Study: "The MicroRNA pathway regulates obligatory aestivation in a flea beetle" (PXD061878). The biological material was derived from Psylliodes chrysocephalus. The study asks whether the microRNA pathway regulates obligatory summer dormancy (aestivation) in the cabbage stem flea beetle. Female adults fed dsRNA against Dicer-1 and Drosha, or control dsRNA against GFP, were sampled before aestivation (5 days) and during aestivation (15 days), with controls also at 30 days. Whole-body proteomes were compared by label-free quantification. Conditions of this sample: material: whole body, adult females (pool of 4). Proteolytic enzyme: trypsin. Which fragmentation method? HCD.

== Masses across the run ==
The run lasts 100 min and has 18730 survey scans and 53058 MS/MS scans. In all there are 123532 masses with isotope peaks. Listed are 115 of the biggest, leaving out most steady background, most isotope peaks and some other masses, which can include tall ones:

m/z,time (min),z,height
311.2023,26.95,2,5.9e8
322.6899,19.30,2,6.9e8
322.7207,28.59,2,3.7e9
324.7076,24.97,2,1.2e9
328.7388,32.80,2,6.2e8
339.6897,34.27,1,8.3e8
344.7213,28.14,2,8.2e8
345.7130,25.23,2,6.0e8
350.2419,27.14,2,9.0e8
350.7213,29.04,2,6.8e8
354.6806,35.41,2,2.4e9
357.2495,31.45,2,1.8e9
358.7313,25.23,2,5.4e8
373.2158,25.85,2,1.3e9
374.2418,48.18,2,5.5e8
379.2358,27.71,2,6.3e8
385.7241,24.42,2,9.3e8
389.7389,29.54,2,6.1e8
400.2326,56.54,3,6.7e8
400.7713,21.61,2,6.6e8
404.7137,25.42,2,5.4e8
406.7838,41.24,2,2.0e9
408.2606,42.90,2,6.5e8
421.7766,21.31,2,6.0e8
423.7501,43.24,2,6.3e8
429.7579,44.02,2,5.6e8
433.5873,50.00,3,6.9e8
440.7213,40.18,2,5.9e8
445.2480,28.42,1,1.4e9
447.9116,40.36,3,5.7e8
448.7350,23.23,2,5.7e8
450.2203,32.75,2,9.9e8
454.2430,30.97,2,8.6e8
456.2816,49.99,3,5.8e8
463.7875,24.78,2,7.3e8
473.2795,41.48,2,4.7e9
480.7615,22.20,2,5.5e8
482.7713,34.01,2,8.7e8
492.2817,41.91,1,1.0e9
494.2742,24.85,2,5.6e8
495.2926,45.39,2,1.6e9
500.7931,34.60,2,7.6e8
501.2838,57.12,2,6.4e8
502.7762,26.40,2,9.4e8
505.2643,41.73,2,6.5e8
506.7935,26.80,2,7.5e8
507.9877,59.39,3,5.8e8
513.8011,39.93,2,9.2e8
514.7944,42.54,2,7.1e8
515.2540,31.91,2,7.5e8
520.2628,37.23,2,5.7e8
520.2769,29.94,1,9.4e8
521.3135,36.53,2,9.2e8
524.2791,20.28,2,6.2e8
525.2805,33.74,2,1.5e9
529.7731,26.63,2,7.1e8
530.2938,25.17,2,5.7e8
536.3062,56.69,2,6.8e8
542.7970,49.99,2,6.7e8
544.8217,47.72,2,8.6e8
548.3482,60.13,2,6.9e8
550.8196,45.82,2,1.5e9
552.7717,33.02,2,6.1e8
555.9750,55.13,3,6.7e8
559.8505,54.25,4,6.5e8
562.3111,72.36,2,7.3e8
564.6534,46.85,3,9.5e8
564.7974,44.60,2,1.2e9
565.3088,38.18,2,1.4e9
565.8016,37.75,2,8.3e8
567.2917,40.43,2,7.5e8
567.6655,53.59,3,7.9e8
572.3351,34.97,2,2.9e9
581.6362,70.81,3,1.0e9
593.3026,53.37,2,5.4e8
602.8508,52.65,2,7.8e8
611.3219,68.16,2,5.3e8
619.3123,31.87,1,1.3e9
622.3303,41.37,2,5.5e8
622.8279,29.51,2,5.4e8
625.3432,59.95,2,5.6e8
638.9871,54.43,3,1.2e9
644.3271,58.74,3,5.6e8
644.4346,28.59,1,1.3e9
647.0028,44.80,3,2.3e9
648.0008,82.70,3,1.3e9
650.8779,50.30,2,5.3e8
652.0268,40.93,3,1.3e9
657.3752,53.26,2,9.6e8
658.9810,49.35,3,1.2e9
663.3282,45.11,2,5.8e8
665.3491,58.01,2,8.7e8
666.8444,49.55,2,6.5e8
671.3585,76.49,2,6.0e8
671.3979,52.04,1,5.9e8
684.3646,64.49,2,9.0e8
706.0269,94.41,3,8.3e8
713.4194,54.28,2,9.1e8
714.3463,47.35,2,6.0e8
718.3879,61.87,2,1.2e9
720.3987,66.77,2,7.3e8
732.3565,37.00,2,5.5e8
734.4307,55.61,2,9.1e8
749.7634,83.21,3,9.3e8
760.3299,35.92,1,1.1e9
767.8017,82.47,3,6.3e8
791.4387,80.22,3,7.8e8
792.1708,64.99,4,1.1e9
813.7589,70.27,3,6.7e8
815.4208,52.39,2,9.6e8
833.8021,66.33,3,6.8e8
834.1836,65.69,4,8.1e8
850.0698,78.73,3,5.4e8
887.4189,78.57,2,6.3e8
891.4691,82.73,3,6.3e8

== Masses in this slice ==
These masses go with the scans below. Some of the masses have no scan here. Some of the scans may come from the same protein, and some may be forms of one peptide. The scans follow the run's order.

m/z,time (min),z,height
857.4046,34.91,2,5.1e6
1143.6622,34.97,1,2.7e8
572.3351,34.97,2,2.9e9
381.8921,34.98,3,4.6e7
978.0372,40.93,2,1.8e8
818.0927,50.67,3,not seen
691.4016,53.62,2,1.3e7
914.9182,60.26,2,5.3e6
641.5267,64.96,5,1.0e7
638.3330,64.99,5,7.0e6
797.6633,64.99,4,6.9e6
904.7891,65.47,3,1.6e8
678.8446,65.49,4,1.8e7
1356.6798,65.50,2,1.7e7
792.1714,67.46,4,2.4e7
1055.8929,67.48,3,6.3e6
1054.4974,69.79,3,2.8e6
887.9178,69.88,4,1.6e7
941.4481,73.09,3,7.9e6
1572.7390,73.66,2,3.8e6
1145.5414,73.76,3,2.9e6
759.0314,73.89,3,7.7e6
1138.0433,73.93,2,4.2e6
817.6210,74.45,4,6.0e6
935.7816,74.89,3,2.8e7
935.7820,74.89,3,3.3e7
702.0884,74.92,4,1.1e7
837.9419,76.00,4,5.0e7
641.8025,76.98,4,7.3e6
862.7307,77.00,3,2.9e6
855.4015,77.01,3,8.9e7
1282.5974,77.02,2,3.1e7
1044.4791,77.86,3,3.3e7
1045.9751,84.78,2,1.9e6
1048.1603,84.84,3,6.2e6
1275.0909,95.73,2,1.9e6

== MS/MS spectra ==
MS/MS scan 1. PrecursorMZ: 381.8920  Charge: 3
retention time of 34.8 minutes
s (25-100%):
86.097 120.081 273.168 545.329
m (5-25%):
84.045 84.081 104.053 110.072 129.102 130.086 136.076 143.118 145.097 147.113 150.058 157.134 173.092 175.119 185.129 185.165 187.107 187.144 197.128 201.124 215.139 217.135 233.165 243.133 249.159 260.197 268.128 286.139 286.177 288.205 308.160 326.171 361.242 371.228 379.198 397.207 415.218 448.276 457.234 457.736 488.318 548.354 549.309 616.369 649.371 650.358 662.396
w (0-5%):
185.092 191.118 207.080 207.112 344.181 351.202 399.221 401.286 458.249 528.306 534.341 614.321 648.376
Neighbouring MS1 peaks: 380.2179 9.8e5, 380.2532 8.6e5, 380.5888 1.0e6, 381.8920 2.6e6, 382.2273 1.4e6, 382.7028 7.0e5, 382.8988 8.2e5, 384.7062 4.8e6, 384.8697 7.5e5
Assigned peaks: 147.113 y1 +K; 260.197 y2 +I; 361.242 y3 +T; 448.276 y4 +S; 545.329 y5 +P; 273.168 y5 2+; 616.369 y6 +A; 243.133 b2 +EI; 344.181 b3 +T; 415.218 b4 +A; 528.306 b5 +L; 129.102 y1-H2O; 130.086 y1-NH3; 326.171 b3-H2O; 397.207 b4-H2O; 215.139 a2; 145.097 TA-CO internal; 157.134 AL-CO internal; 173.092 TA internal; 185.092 PS internal; 185.129 AL internal; 268.128 PST-H2O internal; 286.139 PST internal; 286.177 ITA internal; 399.221 PSTI internal; 84.045 imm. E-H2O; 84.081 imm. K-NH3; 86.097 imm. L/I
ID: EITALAPSTIK
Confidence in the match: 99%

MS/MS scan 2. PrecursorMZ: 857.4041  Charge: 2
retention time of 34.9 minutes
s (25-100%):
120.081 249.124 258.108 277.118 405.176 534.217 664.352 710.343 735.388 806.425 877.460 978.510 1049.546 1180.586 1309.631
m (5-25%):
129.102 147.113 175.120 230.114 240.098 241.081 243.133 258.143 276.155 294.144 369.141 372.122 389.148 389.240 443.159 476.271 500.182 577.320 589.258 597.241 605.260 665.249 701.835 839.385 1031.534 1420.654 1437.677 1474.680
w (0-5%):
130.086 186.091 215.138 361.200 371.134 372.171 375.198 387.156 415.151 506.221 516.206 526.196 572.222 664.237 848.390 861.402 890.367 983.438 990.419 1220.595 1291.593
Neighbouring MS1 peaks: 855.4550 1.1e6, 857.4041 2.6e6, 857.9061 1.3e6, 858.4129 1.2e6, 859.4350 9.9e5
Assigned peaks: 147.113 y1 +K; 276.155 y2 +E; 389.240 y3 +L; 476.271 y4 +S; 577.320 y5 +T; 664.352 y6 +S; 735.388 y7 +A; 806.425 y8 +A; 877.460 y9 +A; 978.510 y10 +T; 1049.546 y11 +A; 1180.586 y12 +M; 1309.631 y13 +E; 1437.677 y14 +Q; 277.118 b2 +FE; 405.176 b3 +Q; 534.217 b4 +E; 129.102 y1-H2O; 130.086 y1-NH3; 258.143 y2-H2O; 1031.534 y11-H2O; 710.343 y14-H2O 2+; 516.206 b4-H2O; 890.367 b8-H2O; 249.124 a2; 506.221 a4; 848.390 prec-H2O 2+; 215.138 LE-CO internal; 230.114 AAS internal; 240.098 EQ-H2O internal; 243.133 LE internal; 258.108 EQ internal; 389.148 QEM internal; 120.081 imm. F
ID: FEQEMATAAASTSLEK
Confidence in the match: 99%

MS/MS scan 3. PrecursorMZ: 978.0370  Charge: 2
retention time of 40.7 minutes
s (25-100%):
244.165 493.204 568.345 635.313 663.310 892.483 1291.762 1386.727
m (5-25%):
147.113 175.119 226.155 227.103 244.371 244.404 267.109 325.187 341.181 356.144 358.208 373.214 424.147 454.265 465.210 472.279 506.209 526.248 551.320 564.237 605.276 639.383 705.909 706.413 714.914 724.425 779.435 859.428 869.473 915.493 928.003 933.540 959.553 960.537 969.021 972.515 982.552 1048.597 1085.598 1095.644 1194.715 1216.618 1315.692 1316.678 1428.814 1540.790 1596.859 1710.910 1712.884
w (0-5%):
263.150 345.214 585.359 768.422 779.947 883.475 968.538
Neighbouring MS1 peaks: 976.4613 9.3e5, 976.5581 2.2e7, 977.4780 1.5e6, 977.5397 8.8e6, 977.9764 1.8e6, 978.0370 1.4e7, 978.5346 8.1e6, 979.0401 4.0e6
Assigned peaks: 147.113 y1 +K; 244.165 y2 +P; 358.208 y3 +N; 568.345 y5 +PL; 639.383 y6 +A; 768.422 y7 +E; 869.473 y8 +T; 982.552 y9 +L; 1095.644 y10 +L; 1194.715 y11 +V; 1291.762 y12 +P; 1428.814 y13 +H; 714.914 y13 2+; 779.435 y14 2+ +E; 892.483 y16 2+ +PE; 928.003 y17 2+ +A; 526.248 b5; 663.310 b6 +H; 859.428 b8 +PV; 972.515 b9 +L; 1085.598 b10 +L; 1315.692 b12 +TE; 1386.727 b13 +A; 1596.859 b15 +PL; 1710.910 b16 +N; 226.155 y2-H2O; 341.181 y3-NH3; 454.265 y4-NH3; 551.320 y5-NH3; 705.909 y13-H2O 2+; 883.475 y16-H2O 2+; 635.313 a6; 968.538 prec-H2O 2+; 969.021 prec-NH3 2+; 227.103 PE internal; 267.109 EH internal; 325.187 PLN internal; 356.144 PEE internal; 493.204 PEEH internal; 706.413 y13-H2O 2+ isotope
ID: VAPEEHPVLLTEAPLNPK with an M+1 precursor
Confidence in the match: 90%

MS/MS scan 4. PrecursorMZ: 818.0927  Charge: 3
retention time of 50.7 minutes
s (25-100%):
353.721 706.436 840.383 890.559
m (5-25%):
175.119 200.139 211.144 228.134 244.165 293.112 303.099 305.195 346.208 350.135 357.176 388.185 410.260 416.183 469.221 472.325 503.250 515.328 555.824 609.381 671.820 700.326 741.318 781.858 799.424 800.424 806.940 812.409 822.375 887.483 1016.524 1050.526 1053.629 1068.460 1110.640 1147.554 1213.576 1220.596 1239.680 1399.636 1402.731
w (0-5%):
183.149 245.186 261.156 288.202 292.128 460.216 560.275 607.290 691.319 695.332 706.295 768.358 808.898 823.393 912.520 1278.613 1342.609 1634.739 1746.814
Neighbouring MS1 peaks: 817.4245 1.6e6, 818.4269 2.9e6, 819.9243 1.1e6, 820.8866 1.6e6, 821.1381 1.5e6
Assigned peaks: 175.119 y1 +R; 288.202 y2 +L; 472.325 y4 +AI; 609.381 y5 +H; 305.195 y5 2+; 706.436 y6 +P; 353.721 y6 2+; 410.260 y7 2+ +L; 890.559 y8 +A; 1053.629 y9 +Y; 1110.640 y10 +G; 555.824 y10 2+; 1239.680 y11 +E; 1402.731 y12 +Y; 806.940 y14 2+ +PI; 416.183 b5; 741.318 b8 +SHT; 840.383 b9 +V; 469.221 b10 2+ +P; 1050.526 b11 +I; 1213.576 b12 +Y; 607.290 b12 2+; 1342.609 b13 +E; 671.820 b13 2+; 1399.636 b14 +G; 700.326 b14 2+; 781.858 b15 2+ +Y; 1746.814 b17 +AL; 822.375 b9-H2O; 460.216 b10-H2O 2+; 691.319 b14-H2O 2+; 812.409 prec-NH3 3+; 183.149 PI-CO internal; 211.144 PI internal; 292.128 GYA internal; 293.112 YE internal; 350.135 YEG internal; 503.250 PIYE internal
ID: SGDGVSHTVPIYEGYALPHAILR
Confidence in the match: 99%

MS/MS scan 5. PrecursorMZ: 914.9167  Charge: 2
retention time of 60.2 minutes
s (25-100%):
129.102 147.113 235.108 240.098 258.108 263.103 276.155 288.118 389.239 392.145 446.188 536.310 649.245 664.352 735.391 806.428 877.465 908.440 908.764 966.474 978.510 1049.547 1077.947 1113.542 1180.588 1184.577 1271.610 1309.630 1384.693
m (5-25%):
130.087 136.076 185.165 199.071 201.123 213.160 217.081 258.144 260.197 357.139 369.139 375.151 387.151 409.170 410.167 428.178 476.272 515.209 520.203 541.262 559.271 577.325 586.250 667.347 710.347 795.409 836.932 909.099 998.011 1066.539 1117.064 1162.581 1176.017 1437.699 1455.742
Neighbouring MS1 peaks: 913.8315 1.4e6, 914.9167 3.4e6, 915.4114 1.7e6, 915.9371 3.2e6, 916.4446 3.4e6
Compared with scan 2, this peptide measures about 115.03 Da heavier. Shared peaks include scan 2's y7, y8, y9, y10, y11, y12, y13 and y14. Moved by the same mass: that scan's b2 to 392.145 (b3 here), b3 to 520.203 (b4 here), b4 to 649.245 (b5 here).
Assigned peaks: 147.113 y1 +K; 276.155 y2 +E; 389.239 y3 +L; 476.272 y4 +S; 577.325 y5 +T; 664.352 y6 +S; 735.391 y7 +A; 806.428 y8 +A; 877.465 y9 +A; 978.510 y10 +T; 1049.547 y11 +A; 1180.588 y12 +M; 1309.630 y13 +E; 1437.699 y14 +Q; 263.103 b2 +DF; 392.145 b3 +E; 520.203 b4 +Q; 649.245 b5 +E; 129.102 y1-H2O; 130.087 y1-NH3; 258.144 y2-H2O; 1162.581 y12-H2O; 710.347 y14-H2O 2+; 235.108 a2; 201.123 SL internal; 240.098 EQ-H2O internal; 258.108 EQ internal; 369.139 EQE-H2O internal; 387.151 EQE internal
ID: DFEQEMATAAASTSLEK
Confidence in the match: 99%

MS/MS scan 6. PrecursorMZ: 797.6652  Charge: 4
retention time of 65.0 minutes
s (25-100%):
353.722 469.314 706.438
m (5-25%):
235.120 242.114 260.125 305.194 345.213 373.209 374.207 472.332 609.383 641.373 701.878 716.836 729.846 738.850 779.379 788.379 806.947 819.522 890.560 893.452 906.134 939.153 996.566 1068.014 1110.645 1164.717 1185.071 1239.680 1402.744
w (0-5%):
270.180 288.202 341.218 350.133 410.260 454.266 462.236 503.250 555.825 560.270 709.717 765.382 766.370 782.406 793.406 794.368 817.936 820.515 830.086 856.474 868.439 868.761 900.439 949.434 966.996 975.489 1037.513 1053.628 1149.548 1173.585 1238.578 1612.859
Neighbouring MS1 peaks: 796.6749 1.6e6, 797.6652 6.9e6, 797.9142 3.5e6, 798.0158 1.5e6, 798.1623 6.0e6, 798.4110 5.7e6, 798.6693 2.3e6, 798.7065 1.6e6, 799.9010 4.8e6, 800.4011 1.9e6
Assigned peaks: 288.202 y2 +LR; 472.332 y4 +AI; 609.383 y5 +H; 305.194 y5 2+; 706.438 y6 +P; 353.722 y6 2+; 819.522 y7 +L; 410.260 y7 2+; 890.560 y8 +A; 1053.628 y9 +Y; 1110.645 y10 +G; 555.825 y10 2+; 1239.680 y11 +E; 1402.744 y12 +Y; 701.878 y12 2+; 806.947 y14 2+ +PI; 856.474 y15 2+ +V; 868.439 y24 3+; 906.134 y25 3+ +L; 939.153 y26 3+ +V; 260.125 b3 +TTG; 373.209 b4 +I; 1238.578 b13; 738.850 b15 2+ +HT; 788.379 b16 2+ +V; 893.452 b18 2+ +PI; 1068.014 b21 2+ +YEG; 1149.548 b22 2+ +Y; 1185.071 b23 2+ +A; 345.213 y6-NH3 2+; 242.114 b3-H2O; 454.266 b5-H2O; 729.846 b15-H2O 2+; 779.379 b16-H2O 2+; 793.406 prec-NH3 4+; 235.120 PH internal; 270.180 GIV internal; 350.133 YEG internal; 374.207 PIY internal; 503.250 PIYE internal; 560.270 PIYEG internal
ID: TTGIVLDSGDGVTHTVPIYEGYALPHAILR + a sodium ion in place of a proton (+21.982 Da) (site open)
Confidence in the match: 90%

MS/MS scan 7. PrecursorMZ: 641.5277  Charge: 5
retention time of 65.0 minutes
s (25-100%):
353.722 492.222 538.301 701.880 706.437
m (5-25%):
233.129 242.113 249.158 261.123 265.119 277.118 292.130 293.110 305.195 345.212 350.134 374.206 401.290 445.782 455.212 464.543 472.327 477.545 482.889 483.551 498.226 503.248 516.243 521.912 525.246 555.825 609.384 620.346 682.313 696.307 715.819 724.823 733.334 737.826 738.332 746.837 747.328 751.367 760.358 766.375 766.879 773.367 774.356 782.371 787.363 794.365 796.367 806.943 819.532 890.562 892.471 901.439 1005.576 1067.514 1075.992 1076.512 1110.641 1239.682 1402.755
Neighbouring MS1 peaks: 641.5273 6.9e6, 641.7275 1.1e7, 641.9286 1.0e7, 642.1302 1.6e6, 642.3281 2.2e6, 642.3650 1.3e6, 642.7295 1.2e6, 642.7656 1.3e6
Assigned peaks: 401.290 y3 +ILR; 472.327 y4 +A; 609.384 y5 +H; 305.195 y5 2+; 706.437 y6 +P; 353.722 y6 2+; 819.532 y7 +L; 890.562 y8 +A; 445.782 y8 2+; 1110.641 y10 +GY; 555.825 y10 2+; 1239.682 y11 +E; 620.346 y11 2+; 1402.755 y12 +Y; 701.880 y12 2+; 806.943 y14 2+ +PI; 538.301 y14 3+; 738.332 b7; 696.307 b14 2+; 746.837 b15 2+ +T; 796.367 b16 2+ +V; 901.439 b18 2+ +PI; 1075.992 b21 2+ +YEG; 345.212 y6-NH3 2+; 242.113 b3-H2O; 737.826 b15-H2O 2+; 787.363 b16-H2O 2+; 292.130 GYA internal; 350.134 YEG internal; 374.206 PIY internal; 503.248 PIYE internal
ID: TTGIVLDSGDGVTHTVPIYEGYALPHAILR with a calcium ion in place of two protons (+37.947 Da) (unlocalised)
Confidence in the match: 40%

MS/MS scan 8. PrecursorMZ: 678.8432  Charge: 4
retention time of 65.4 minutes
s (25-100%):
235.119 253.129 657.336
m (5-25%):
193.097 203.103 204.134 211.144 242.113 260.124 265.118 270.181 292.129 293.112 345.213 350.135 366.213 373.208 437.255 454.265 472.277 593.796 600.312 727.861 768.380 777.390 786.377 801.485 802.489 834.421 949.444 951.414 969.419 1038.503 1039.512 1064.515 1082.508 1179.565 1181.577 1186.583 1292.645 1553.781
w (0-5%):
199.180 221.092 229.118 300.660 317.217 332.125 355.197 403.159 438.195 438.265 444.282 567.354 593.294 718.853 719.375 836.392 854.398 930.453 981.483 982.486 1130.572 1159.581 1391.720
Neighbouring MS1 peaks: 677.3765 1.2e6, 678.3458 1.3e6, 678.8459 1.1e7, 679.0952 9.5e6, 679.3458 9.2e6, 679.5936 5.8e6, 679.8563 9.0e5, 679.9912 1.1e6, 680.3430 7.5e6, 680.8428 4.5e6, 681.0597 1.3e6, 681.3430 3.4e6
Assigned peaks: 253.129 y2 +PH; 366.213 y3 +L; 437.255 y4 +A; 600.312 y5 +Y; 300.660 y5 2+; 657.336 y6 +G; 786.377 y7 +E; 949.444 y8 +Y; 1159.581 y10 +PI; 203.103 b2 +TT; 260.124 b3 +G; 373.208 b4 +I; 472.277 b5 +V; 727.861 b15 2+; 1553.781 b16 +V; 777.390 b16 2+; 235.119 y2-H2O; 242.113 b3-H2O; 355.197 b4-H2O; 454.265 b5-H2O; 567.354 b6-H2O; 718.853 b15-H2O 2+; 345.213 a4; 444.282 a5; 193.097 GY-CO internal; 211.144 PI internal; 221.092 GY internal; 229.118 LD internal; 265.118 YE-CO internal; 270.181 GIV internal; 292.129 GYA internal; 293.112 YE internal; 332.125 YEG-H2O internal; 350.135 YEG internal
ID: TTGIVLDSGDGVTHTVPIYEGYALPH
Confidence in the match: 99%

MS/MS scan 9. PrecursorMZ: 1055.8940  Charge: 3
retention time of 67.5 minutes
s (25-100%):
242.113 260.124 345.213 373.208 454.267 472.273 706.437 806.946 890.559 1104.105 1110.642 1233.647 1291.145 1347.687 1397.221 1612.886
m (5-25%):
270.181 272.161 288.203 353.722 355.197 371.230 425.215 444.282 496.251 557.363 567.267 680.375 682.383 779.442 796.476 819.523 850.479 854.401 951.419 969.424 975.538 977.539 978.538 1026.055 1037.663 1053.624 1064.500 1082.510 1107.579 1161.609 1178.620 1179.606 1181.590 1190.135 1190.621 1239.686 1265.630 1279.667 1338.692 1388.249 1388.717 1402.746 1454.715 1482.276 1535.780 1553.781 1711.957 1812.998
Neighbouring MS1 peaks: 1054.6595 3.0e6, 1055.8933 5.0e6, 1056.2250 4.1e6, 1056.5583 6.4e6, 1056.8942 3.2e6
Relative to scan 6, this peptide measures about 21.97 Da lighter. Shared peaks include that scan's y6 2+, y7, y8, y9, y10, y11, y12 and y14 2+.
Assigned peaks: 288.203 y2 +LR; 706.437 y6; 353.722 y6 2+; 819.523 y7 +L; 890.559 y8 +A; 1053.624 y9 +Y; 1110.642 y10 +G; 1239.686 y11 +E; 1402.746 y12 +Y; 1612.886 y14 +PI; 806.946 y14 2+; 1711.957 y15 +V; 1812.998 y16 +T; 975.538 y17 2+ +H; 1026.055 y18 2+ +T; 1104.105 y20 2+ +GV; 1161.609 y21 2+ +D; 1190.135 y22 2+ +G; 1233.647 y23 2+ +S; 1291.145 y24 2+ +D; 1397.221 y26 2+ +VL; 1482.276 y28 2+ +GI; 260.124 b3 +TTG; 373.208 b4 +I; 472.273 b5 +V; 1454.715 b15; 1553.781 b16 +V; 1347.687 b26 2+; 345.213 y6-NH3 2+; 1388.717 y26-NH3 2+; 242.113 b3-H2O; 355.197 b4-H2O; 454.267 b5-H2O; 682.383 b7-H2O; 1535.780 b16-H2O; 444.282 a5; 270.181 GIV internal; 272.161 TGI internal; 371.230 TGIV internal
ID: TTGIVLDSGDGVTHTVPIYEGYALPHAILR
Confidence in the match: 99%

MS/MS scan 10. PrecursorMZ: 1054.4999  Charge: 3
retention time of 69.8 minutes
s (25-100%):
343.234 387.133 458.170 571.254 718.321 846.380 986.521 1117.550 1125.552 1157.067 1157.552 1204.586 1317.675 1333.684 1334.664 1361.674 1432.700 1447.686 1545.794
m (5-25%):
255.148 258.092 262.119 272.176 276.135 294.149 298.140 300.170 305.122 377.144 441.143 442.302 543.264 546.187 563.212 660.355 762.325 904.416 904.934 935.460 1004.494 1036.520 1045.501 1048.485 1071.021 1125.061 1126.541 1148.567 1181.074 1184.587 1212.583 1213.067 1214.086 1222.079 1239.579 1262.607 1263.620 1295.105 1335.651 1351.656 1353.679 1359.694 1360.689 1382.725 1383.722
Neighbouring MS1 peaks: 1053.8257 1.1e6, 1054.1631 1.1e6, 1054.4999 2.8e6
Assigned peaks: 294.149 y2 +M[+15.9949]K; 1239.579 y10; 258.092 b2 +C[+57.0215]P; 387.133 b3 +E; 458.170 b4 +A; 571.254 b5 +L; 718.321 b6 +F; 846.380 b7 +Q; 343.234 y3-CH4SO; 298.140 PEA internal
ID: C[+57.0215]PEALFQPSFLGMEAAGIHETTYNSIM[+15.9949]K with an M+3 precursor
Confidence in the match: 65%
Other contenders: C[+57.0215]PEALFQPSFLGMEAAGIHETTYN[+0.9840]SIM[+15.9949]K with an M+2 precursor - 20%

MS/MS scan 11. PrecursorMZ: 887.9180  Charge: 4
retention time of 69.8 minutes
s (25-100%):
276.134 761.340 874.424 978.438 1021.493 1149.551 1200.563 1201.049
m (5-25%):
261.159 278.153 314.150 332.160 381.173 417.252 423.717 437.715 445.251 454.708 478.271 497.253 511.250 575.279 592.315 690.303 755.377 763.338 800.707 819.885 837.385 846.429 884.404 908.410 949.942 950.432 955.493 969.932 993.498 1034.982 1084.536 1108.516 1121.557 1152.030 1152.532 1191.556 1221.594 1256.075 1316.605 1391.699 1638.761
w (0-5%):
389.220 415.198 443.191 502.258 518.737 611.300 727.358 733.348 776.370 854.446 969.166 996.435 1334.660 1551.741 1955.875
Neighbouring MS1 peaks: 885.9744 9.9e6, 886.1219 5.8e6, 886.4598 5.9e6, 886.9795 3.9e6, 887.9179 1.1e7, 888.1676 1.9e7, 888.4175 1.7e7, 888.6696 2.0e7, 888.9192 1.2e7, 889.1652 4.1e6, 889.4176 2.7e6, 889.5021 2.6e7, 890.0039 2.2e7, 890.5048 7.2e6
Assigned peaks: 278.153 y2 +MK; 478.271 y4 +SI; 592.315 y5 +N; 755.377 y6 +Y; 854.446 y7 +V; 955.493 y8 +T; 1084.536 y9 +E; 1221.594 y10 +H; 611.300 y10 2+; 1391.699 y12 +GI; 1551.741 y13 +C[+57.0215]; 776.370 y13 2+; 1638.761 y14 +S; 819.885 y14 2+; 884.404 y15 2+ +E; 1955.875 y17 +GM; 978.438 y17 2+; 1034.982 y18 2+ +L; 1108.516 y19 2+ +F; 1152.030 y20 2+ +S; 1200.563 y21 2+ +P; 800.707 y21 3+; 690.303 b5; 761.340 b6 +A; 381.173 b6 2+; 874.424 b7 +L; 437.715 b7 2+; 1021.493 b8 +F; 511.250 b8 2+; 1149.551 b9 +Q; 575.279 b9 2+; 969.932 y17-NH3 2+; 1191.556 y21-H2O 2+; 1256.075 y22-NH3 2+; 1316.605 b11-NH3; 733.348 a6; 846.429 a7; 993.498 a8; 1121.557 a9; 261.159 LF internal; 276.134 FQ internal; 314.150 PSF-H2O internal; 332.160 PSF internal; 389.220 LFQ internal; 1152.532 y20 2+ isotope
ID: FRC[+57.0215]PEALFQPSFLGMESC[+57.0215]GIHETVYNSIMK
Confidence in the match: 99%

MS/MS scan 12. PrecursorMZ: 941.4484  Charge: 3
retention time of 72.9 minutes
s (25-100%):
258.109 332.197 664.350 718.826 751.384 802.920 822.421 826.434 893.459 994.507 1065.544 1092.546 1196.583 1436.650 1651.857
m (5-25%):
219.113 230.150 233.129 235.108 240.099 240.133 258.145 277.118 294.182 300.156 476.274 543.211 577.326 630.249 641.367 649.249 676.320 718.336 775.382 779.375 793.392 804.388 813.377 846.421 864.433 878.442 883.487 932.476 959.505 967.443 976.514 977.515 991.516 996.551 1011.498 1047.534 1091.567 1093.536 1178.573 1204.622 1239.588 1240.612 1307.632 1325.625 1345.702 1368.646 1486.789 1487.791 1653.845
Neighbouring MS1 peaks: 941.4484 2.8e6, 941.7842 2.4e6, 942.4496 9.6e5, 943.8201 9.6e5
Assigned peaks: 476.274 y4; 577.326 y5 +T; 664.350 y6 +S; 751.384 y7 +S; 822.421 y8 +A; 893.459 y9 +A; 994.507 y10 +T; 1065.544 y11 +A; 1196.583 y12 +M; 1325.625 y13 +E; 258.145 b2 +EK; 793.392 b6; 864.433 b7 +A; 977.515 b8 +L; 1092.546 b9 +D; 1368.646 b11 +FE; 813.377 b13 2+ +QE; 1047.534 y11-H2O; 1178.573 y12-H2O; 1436.650 y14-NH3; 718.336 y14-H2O 2+; 718.826 y14-NH3 2+; 240.133 b2-H2O; 676.320 b5-H2O; 775.382 b6-H2O; 846.421 b7-H2O; 959.505 b8-H2O; 230.150 a2; 240.099 EQ-H2O internal; 258.109 EQ internal; 277.118 FE internal; 300.156 ALD internal
ID: EKLC[+57.0215]YVALDFEQEMATAASSTSLEK with an M+1 precursor
Confidence in the match: 99%

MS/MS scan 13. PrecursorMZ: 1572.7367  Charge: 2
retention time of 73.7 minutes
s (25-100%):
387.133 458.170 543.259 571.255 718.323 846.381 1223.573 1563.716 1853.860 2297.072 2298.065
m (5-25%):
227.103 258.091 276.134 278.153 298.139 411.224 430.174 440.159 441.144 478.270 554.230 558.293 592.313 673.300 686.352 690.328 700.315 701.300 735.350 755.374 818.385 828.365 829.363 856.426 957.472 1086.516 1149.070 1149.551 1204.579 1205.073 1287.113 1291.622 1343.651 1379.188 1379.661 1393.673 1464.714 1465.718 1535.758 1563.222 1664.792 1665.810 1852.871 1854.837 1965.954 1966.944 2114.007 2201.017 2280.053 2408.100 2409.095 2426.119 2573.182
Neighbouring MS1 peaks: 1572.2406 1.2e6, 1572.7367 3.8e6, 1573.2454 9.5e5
Assigned peaks: 278.153 y2 +MK; 478.270 y4 +SI; 592.313 y5 +N; 755.374 y6 +Y; 856.426 y7 +T; 957.472 y8 +T; 1086.516 y9 +E; 1223.573 y10 +H; 1393.673 y12 +GI; 1464.714 y13 +A; 1535.758 y14 +A; 1664.792 y15 +E; 1852.871 y17 +GM; 1965.954 y18 +L; 258.091 b2 +C[+57.0215]P; 387.133 b3 +E; 458.170 b4 +A; 571.255 b5 +L; 718.323 b6 +F; 846.381 b7 +Q; 2280.053 y21-NH3; 440.159 b4-H2O; 700.315 b6-H2O; 828.365 b7-H2O; 829.363 b7-NH3; 430.174 a4; 543.259 a5; 690.328 a6; 818.385 a7; 1563.222 prec-NH3 2+; 227.103 PE internal; 276.134 FQ internal; 298.139 PEA internal; 411.224 PEAL internal; 558.293 PEALF internal; 686.352 PEALFQ internal; 1465.718 y13 isotope; 1563.716 prec-NH3 2+ isotope; 1665.810 y15 isotope; 1853.860 y17 isotope; 1966.944 y18 isotope
ID: C[+57.0215]PEALFQPSFLGMEAAGIHETTYNSIMK with an M+2 precursor
Confidence in the match: 90%
Other contenders: C[+57.0215]PEALFQ[+0.9840]PSFLGMEAAGIHETTYNSIMK with an M+1 precursor - 5%

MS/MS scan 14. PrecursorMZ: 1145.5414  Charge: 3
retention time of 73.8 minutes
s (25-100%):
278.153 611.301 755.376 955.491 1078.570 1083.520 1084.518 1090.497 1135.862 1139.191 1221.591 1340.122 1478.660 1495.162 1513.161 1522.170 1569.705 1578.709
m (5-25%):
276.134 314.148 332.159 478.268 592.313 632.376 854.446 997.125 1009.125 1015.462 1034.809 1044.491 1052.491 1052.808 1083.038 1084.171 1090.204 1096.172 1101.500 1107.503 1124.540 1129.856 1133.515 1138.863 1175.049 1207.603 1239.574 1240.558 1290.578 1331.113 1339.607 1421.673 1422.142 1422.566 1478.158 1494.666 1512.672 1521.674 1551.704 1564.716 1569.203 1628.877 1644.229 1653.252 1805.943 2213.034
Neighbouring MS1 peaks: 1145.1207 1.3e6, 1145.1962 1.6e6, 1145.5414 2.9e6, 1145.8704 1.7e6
Relative to scan 11, this peptide measures about 114.04 Da lighter. Recurring here: that scan's y4, y5, y6, y7, y8, y9, y10 and y10 2+.
Assigned peaks: 278.153 y2 +MK; 478.268 y4 +SI; 592.313 y5 +N; 755.376 y6 +Y; 854.446 y7 +V; 955.491 y8 +T; 1084.518 y9 +E; 1221.591 y10 +H; 611.301 y10 2+; 1107.503 b20 2+; 1240.558 b22 2+ +HE; 1422.142 b25 2+ +TVY; 1564.716 y14-NH3; 314.148 PSF-H2O internal; 332.159 PSF internal
ID: FRCPEALFQPSFLGMESCGIHETVYNSIMK
Confidence in the match: 90%

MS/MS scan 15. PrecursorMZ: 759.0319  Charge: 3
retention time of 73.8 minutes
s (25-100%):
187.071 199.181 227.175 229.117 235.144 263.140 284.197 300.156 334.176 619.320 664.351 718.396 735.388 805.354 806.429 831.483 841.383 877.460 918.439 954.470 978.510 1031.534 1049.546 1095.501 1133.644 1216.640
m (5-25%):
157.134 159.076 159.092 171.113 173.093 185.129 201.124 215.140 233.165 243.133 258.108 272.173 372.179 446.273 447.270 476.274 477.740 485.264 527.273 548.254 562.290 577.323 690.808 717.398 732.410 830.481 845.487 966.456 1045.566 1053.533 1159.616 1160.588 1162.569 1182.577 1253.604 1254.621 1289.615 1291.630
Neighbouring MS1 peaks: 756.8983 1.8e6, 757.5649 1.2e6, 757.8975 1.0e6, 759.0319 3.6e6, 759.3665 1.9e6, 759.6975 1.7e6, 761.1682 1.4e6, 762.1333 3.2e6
Compared with scan 5, the neutral mass is about 446.26 Da heavier. The peaks in common include that scan's y4, y5, y6, y7, y8, y9, y10 and y11. Moved by the same mass: that scan's b4 to 966.456 (b8 here), b5 to 1095.501 (b9 here).
Assigned peaks: 476.274 y4; 577.323 y5 +T; 664.351 y6 +S; 735.388 y7 +A; 806.429 y8 +A; 877.460 y9 +A; 978.510 y10 +T; 1049.546 y11 +A; 263.140 b2 +YV; 334.176 b3 +A; 562.290 b5 +LD; 966.456 b8 +FEQ; 1095.501 b9 +E; 1031.534 y11-H2O; 1162.569 y12-H2O; 1291.630 y13-H2O; 235.144 a2; 157.134 AL-CO internal; 159.076 AS internal; 171.113 VA internal; 173.093 AT internal; 185.129 AL internal; 201.124 SL internal; 215.140 LE-CO internal; 229.117 LD internal; 243.133 LE internal; 258.108 EQ internal; 284.197 VAL internal; 300.156 ALD internal
ID: YVALDFEQEMATAAASTSLEK
Confidence in the match: 99%

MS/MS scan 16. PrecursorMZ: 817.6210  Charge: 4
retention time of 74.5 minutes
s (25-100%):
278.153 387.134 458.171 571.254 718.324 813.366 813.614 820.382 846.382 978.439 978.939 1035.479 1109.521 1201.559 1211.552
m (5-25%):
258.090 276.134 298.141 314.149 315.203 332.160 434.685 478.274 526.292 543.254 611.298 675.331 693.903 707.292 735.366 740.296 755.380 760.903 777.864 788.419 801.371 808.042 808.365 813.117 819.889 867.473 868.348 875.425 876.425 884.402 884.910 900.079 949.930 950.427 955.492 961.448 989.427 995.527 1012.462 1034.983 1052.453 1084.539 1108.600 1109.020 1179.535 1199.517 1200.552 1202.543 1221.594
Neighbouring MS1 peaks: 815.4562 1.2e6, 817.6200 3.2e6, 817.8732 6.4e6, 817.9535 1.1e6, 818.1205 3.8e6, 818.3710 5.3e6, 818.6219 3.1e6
Assigned peaks: -
ID: unassigned

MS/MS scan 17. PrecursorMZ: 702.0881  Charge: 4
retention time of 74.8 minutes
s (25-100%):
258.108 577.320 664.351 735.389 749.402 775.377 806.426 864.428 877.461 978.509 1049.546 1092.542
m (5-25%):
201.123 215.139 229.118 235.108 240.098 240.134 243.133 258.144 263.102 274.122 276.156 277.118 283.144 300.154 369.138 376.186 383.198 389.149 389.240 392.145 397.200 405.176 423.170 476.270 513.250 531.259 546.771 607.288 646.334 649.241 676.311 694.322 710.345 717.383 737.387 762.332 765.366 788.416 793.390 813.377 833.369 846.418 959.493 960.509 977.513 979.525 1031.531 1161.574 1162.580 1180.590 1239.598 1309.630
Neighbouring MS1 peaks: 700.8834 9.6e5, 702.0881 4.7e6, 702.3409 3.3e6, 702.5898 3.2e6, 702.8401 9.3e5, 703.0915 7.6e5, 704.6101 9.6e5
Relative to scan 15, the neutral mass is about 530.25 Da heavier. Recurring here: that scan's y4, y5, y6, y7, y8, y9, y10 and y11. Shifted by that mass: that scan's b2 to 793.390 (b6 here), b3 to 864.428 (b7 here), b5 to 1092.542 (b9 here).
Assigned peaks: 276.156 y2 +EK; 389.240 y3 +L; 476.270 y4 +S; 577.320 y5 +T; 664.351 y6 +S; 735.389 y7 +A; 806.426 y8 +A; 877.461 y9 +A; 978.509 y10 +T; 1049.546 y11 +A; 1180.590 y12 +M; 1309.630 y13 +E; 258.144 b2 +EK; 531.259 b4 +LC[+57.0215]; 694.322 b5 +Y; 793.390 b6 +V; 397.200 b6 2+; 864.428 b7 +A; 977.513 b8 +L; 1092.542 b9 +D; 546.771 b9 2+; 1239.598 b10 +F; 813.377 b13 2+ +EQE; 646.334 y6-H2O; 717.383 y7-H2O; 788.416 y8-H2O; 1031.531 y11-H2O; 1162.580 y12-H2O; 710.345 y14-H2O 2+; 240.134 b2-H2O; 513.250 b4-H2O; 676.311 b5-H2O; 775.377 b6-H2O; 846.418 b7-H2O; 959.493 b8-H2O; 201.123 SL internal; 215.139 LE-CO internal; 229.118 LD internal; 235.108 DF-CO internal; 240.098 EQ-H2O internal; 243.133 LE internal; 258.108 EQ internal; 263.102 DF internal; 274.122 LC[+57.0215] internal; 277.118 FE internal; 300.154 ALD internal; 376.186 LDF internal; 389.149 QEM internal; 392.145 DFE internal; 405.176 FEQ internal; 423.170 C[+57.0215]YV internal
ID: EKLC[+57.0215]YVALDFEQEMATAAASTSLEK
Confidence in the match: 99%

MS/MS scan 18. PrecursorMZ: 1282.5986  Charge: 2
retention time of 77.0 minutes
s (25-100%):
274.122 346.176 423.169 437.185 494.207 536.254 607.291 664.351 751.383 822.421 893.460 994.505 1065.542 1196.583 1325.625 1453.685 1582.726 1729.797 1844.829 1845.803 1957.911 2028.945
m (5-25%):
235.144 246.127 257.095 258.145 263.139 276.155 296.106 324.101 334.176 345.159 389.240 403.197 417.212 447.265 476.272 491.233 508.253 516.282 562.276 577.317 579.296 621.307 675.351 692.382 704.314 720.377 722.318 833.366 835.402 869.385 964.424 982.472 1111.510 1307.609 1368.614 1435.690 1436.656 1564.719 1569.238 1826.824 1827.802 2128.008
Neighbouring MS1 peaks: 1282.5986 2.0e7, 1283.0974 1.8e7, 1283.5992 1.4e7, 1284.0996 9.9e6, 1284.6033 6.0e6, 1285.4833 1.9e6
Assigned peaks: 276.155 y2 +EK; 389.240 y3 +L; 476.272 y4 +S; 577.317 y5 +T; 664.351 y6 +S; 751.383 y7 +S; 822.421 y8 +A; 893.460 y9 +A; 994.505 y10 +T; 1065.542 y11 +A; 1196.583 y12 +M; 1325.625 y13 +E; 1453.685 y14 +Q; 1582.726 y15 +E; 1729.797 y16 +F; 1844.829 y17 +D; 1957.911 y18 +L; 2028.945 y19 +A; 2128.008 y20 +V; 274.122 b2 +LC[+57.0215]; 437.185 b3 +Y; 536.254 b4 +V; 607.291 b5 +A; 720.377 b6 +L; 835.402 b7 +D; 982.472 b8 +F; 1111.510 b9 +E; 1368.614 b11 +QE; 258.145 y2-H2O; 1307.609 y13-H2O; 1436.656 y14-NH3; 1564.719 y15-H2O; 1826.824 y17-H2O; 1827.802 y17-NH3; 246.127 a2; 579.296 a5; 692.382 a6; 235.144 YV-CO internal; 263.139 YV internal; 296.106 C[+57.0215]Y-CO internal; 324.101 C[+57.0215]Y internal; 334.176 YVA internal; 423.169 C[+57.0215]YV internal; 494.207 C[+57.0215]YVA internal
ID: LC[+57.0215]YVALDFEQEMATAASSTSLEK
Confidence in the match: 99%

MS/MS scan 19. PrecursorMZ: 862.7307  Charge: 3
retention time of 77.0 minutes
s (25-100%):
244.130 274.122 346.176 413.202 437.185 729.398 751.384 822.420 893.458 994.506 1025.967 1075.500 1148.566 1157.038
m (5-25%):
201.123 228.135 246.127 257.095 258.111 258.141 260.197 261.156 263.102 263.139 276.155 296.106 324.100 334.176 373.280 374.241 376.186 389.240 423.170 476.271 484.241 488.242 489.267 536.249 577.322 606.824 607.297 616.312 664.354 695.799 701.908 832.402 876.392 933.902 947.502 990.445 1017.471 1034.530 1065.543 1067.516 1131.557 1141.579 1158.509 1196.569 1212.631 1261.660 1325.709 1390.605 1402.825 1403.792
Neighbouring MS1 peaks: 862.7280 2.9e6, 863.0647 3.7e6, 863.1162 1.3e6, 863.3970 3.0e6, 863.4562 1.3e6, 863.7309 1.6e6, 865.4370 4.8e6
Against scan 18, this peptide measures about 21.99 Da heavier. Recurring here: scan 18's y4, y5, y6, y7, y8, y9, y10 and y11. Shifted by that mass: scan 18's b11 to 1390.605.
Assigned peaks: 276.155 y2 +EK; 389.240 y3 +L; 476.271 y4 +S; 577.322 y5 +T; 664.354 y6 +S; 751.384 y7 +S; 822.420 y8 +A; 893.458 y9 +A; 994.506 y10 +T; 1065.543 y11 +A; 876.392 y16 2+; 933.902 y17 2+ +D; 990.445 y18 2+ +L; 1025.967 y19 2+ +A; 1075.500 y20 2+ +V; 1157.038 y21 2+ +Y; 274.122 b2 +LC[+57.0215]; 437.185 b3 +Y; 536.249 b4 +V; 607.297 b5 +A; 1390.605 b11; 258.141 y2-H2O; 246.127 a2; 201.123 SL internal; 244.130 ATA internal; 263.102 DF internal; 263.139 YV internal; 296.106 C[+57.0215]Y-CO internal; 324.100 C[+57.0215]Y internal; 334.176 YVA internal; 376.186 LDF internal; 423.170 C[+57.0215]YV internal
ID: LC[+57.0215]YVALDFEQEMATAASSTSLEK, carrying a sodium ion in place of a proton (+21.982 Da) at an undetermined site
Confidence in the match: 90%

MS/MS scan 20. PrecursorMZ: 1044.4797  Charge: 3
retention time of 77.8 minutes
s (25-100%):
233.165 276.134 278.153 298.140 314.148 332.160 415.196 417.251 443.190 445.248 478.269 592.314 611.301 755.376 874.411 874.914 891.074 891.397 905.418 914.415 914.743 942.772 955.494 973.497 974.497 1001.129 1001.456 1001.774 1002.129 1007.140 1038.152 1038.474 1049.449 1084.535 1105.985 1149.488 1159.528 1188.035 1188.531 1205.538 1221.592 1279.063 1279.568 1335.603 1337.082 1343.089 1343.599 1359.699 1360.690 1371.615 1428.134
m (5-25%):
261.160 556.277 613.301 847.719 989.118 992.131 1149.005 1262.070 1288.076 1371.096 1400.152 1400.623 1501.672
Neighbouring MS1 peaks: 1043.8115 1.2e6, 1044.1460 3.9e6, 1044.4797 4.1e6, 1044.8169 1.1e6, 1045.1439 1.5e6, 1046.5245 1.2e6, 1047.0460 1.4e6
Compared with scan 14, the neutral mass is about 303.19 Da lighter. Shared peaks include that scan's y2, y4, y5, y6, y8, y9, y10 and y10 2+.
Assigned peaks: 278.153 y2 +MK; 478.269 y4 +SI; 592.314 y5 +N; 755.376 y6 +Y; 955.494 y8 +TV; 1084.535 y9 +E; 1221.592 y10 +H; 611.301 y10 2+; 1371.096 b25 2+; 1038.474 prec-H2O 3+; 298.140 PEA internal; 314.148 PSF-H2O internal; 332.160 PSF internal; 445.248 PSFL internal
ID: CPEALFQPSFLGMESCGIHETVYNSIMK
Confidence in the match: 90%

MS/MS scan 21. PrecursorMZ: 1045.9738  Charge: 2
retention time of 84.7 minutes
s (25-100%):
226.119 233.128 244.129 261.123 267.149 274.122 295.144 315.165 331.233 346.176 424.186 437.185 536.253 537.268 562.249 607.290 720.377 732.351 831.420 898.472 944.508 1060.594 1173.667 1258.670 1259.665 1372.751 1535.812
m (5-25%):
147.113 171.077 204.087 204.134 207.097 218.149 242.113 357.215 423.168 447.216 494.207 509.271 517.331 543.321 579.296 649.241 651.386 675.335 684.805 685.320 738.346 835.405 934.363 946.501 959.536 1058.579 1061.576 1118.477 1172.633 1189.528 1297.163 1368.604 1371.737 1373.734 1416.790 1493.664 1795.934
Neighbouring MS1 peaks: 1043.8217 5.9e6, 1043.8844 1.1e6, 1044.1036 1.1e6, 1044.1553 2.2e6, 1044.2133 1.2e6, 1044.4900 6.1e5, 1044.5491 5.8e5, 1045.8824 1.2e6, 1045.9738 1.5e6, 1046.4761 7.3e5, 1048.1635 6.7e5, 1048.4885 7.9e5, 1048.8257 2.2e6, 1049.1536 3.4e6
Assigned peaks: 207.097 y2 +ST; 274.122 b2 +LC[+57.0215]; 437.185 b3 +Y; 536.253 b4 +V; 607.290 b5 +A; 720.377 b6 +L; 835.405 b7 +D; 1368.604 b11; 579.296 a5
ID: LC[+57.0215]YVALDFEQEMATAAAST
Confidence in the match: 90%

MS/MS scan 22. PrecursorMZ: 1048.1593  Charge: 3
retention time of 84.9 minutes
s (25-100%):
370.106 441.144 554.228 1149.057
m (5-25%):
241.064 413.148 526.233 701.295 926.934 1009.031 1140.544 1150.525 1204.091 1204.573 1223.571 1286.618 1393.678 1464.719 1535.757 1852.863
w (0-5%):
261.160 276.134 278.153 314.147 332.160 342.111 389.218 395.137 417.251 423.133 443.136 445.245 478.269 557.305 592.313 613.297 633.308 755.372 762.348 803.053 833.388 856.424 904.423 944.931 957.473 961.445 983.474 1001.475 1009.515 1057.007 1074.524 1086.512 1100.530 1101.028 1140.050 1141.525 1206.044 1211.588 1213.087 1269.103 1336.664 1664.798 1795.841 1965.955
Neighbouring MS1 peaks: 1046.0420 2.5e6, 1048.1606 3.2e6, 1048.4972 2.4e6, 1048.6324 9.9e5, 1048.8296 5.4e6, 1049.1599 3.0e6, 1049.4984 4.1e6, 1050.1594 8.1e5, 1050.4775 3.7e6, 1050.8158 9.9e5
Assigned peaks: 278.153 y2 +MK; 478.269 y4 +SI; 592.313 y5 +N; 755.372 y6 +Y; 856.424 y7 +T; 957.473 y8 +T; 1086.512 y9 +E; 1223.571 y10 +H; 1336.664 y11 +I; 1393.678 y12 +G; 1464.719 y13 +A; 1535.757 y14 +A; 1664.798 y15 +E; 1795.841 y16 +M; 1852.863 y17 +G; 926.934 y17 2+; 1965.955 y18 +L; 983.474 y18 2+; 1057.007 y19 2+ +F; 1100.530 y20 2+ +S; 1149.057 y21 2+ +P; 1213.087 y22 2+ +Q; 1286.618 y23 2+ +F; 1140.050 y21-H2O 2+; 1140.544 y21-NH3 2+; 1204.091 y22-H2O 2+; 1204.573 y22-NH3 2+; 332.160 PSF internal; 389.218 LFQ internal; 445.245 PSFL internal; 633.308 PSFLGM internal; 1101.028 y20 2+ isotope
ID: C[+57.0215]PEALFQPSFLGMEAAGIHETTYNSIMK
Confidence in the match: 99%

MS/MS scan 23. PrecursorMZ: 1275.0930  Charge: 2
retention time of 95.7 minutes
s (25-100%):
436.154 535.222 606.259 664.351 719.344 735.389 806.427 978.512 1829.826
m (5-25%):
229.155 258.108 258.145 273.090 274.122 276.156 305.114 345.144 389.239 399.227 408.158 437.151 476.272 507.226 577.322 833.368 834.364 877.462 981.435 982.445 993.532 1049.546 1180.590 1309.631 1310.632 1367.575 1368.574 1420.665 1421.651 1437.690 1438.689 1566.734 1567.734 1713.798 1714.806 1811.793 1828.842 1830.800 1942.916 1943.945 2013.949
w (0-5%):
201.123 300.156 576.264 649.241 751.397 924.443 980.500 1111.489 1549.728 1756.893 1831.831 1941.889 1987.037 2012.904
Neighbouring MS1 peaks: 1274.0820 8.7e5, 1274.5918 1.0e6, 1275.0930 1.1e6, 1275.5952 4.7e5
Against scan 17, the neutral mass is about 256.15 Da lighter. Shared peaks include that scan's y6, y7, y8, y9, y10, y11, y12 and y13.
Assigned peaks: 276.156 y2 +EK; 389.239 y3 +L; 476.272 y4 +S; 577.322 y5 +T; 664.351 y6 +S; 735.389 y7 +A; 806.427 y8 +A; 877.462 y9 +A; 978.512 y10 +T; 1049.546 y11 +A; 1180.590 y12 +M; 1309.631 y13 +E; 1438.689 y14 +Q[+0.9840]; 1567.734 y15 +E; 1714.806 y16 +F; 1829.826 y17 +D; 1942.916 y18 +L; 2013.949 y19 +A; 274.122 b2 +LC[+57.0215]; 258.145 y2-H2O; 1420.665 y14-H2O; 1421.651 y14-NH3; 1549.728 y15-H2O; 1811.793 y17-H2O; 300.156 ALD internal; 399.227 VALD internal; 1310.632 y13 isotope
ID: LC[+57.0215]YVALDFEQ[+0.9840]EMATAAASTSLEK
Confidence in the match: 75%
Other contenders: LC[+57.0215]YVALDFEQEMATAAASTSLEK with an M+1 precursor - 10%

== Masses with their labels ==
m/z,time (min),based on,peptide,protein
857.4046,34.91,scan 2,FEQEMATAAASTSLEK,Actin (A0A9P0G364)
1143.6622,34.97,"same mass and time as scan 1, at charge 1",EITALAPSTIK,Actin (A0A9P0G364)
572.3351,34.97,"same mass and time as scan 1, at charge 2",EITALAPSTIK,Actin (A0A9P0G364)
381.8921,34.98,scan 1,EITALAPSTIK,Actin (A0A9P0G364)
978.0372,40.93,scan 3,VAPEEHPVLLTEAPLNPK with an M+1 precursor,Actin (A0A9P0G364)
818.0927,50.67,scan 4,SGDGVSHTVPIYEGYALPHAILR,a variant or close relative of Actin (A0A9P0G364)
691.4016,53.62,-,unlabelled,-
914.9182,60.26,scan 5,DFEQEMATAAASTSLEK,Actin (A0A9P0G364)
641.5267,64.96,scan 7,"TTGIVLDSGDGVTHTVPIYEGYALPHAILR, carrying a calcium ion in place of two protons (+37.947 Da) at an undetermined site (only a guess)","Actin (A0A9P0G364), if the peptide is right"
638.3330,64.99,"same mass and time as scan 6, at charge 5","TTGIVLDSGDGVTHTVPIYEGYALPHAILR, carrying a sodium ion in place of a proton (+21.982 Da) at an undetermined site",Actin (A0A9P0G364)
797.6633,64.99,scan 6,"TTGIVLDSGDGVTHTVPIYEGYALPHAILR plus a sodium ion in place of a proton (+21.982 Da), site not determined",Actin (A0A9P0G364)
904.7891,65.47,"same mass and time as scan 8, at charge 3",TTGIVLDSGDGVTHTVPIYEGYALPH,Actin (A0A9P0G364)
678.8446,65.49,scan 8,TTGIVLDSGDGVTHTVPIYEGYALPH,Actin (A0A9P0G364)
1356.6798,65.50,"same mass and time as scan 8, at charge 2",TTGIVLDSGDGVTHTVPIYEGYALPH,Actin (A0A9P0G364)
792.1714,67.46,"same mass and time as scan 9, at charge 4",TTGIVLDSGDGVTHTVPIYEGYALPHAILR,Actin (A0A9P0G364)
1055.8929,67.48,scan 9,TTGIVLDSGDGVTHTVPIYEGYALPHAILR,Actin (A0A9P0G364)
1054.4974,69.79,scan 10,C[+57.0215]PEALFQPSFLGMEAAGIHETTYNSIM[+15.9949]K with an M+3 precursor (uncertain),a variant or close relative of Actin (A0A9P0G364)
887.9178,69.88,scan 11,FRC[+57.0215]PEALFQPSFLGMESC[+57.0215]GIHETVYNSIMK,Actin (A0A9P0G364)
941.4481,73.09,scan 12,EKLC[+57.0215]YVALDFEQEMATAASSTSLEK with an M+1 precursor,a variant or close relative of Actin (A0A9P0G364)
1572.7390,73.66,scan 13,C[+57.0215]PEALFQPSFLGMEAAGIHETTYNSIMK with an M+2 precursor,a variant or close relative of Actin (A0A9P0G364)
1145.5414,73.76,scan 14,FRCPEALFQPSFLGMESCGIHETVYNSIMK,Actin (A0A9P0G364)
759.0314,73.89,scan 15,YVALDFEQEMATAAASTSLEK,Actin (A0A9P0G364)
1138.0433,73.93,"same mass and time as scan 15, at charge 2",YVALDFEQEMATAAASTSLEK,Actin (A0A9P0G364)
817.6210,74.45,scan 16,unlabelled,-
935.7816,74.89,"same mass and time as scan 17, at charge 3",EKLC[+57.0215]YVALDFEQEMATAAASTSLEK,Actin (A0A9P0G364)
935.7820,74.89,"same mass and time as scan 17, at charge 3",EKLC[+57.0215]YVALDFEQEMATAAASTSLEK,Actin (A0A9P0G364)
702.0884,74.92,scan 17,EKLC[+57.0215]YVALDFEQEMATAAASTSLEK,Actin (A0A9P0G364)
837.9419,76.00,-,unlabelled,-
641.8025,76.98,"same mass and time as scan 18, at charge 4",LC[+57.0215]YVALDFEQEMATAASSTSLEK,a variant or close relative of Actin (A0A9P0G364)
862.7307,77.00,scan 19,"LC[+57.0215]YVALDFEQEMATAASSTSLEK plus a sodium ion in place of a proton (+21.982 Da), site not determined",a variant or close relative of Actin (A0A9P0G364)
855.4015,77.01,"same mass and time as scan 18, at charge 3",LC[+57.0215]YVALDFEQEMATAASSTSLEK,a variant or close relative of Actin (A0A9P0G364)
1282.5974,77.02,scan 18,LC[+57.0215]YVALDFEQEMATAASSTSLEK,a variant or close relative of Actin (A0A9P0G364)
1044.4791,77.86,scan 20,CPEALFQPSFLGMESCGIHETVYNSIMK,Actin (A0A9P0G364)
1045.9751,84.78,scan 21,LC[+57.0215]YVALDFEQEMATAAAST,Actin (A0A9P0G364)
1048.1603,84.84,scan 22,C[+57.0215]PEALFQPSFLGMEAAGIHETTYNSIMK,a variant or close relative of Actin (A0A9P0G364)
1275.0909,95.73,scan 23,LC[+57.0215]YVALDFEQ[+0.9840]EMATAAASTSLEK (uncertain),Actin (A0A9P0G364)

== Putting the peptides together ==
- Scans 1, 2, 3, 4, 5, 6, 8, 9, 10, 11, 12, 13, 14, 15, 17, 18, 19, 20, 21, 22 and 23: 16 peptides of Actin (PSYICH_LOCUS1990, A0A9P0G364) or of its close relatives. Scan 7 may belong here too.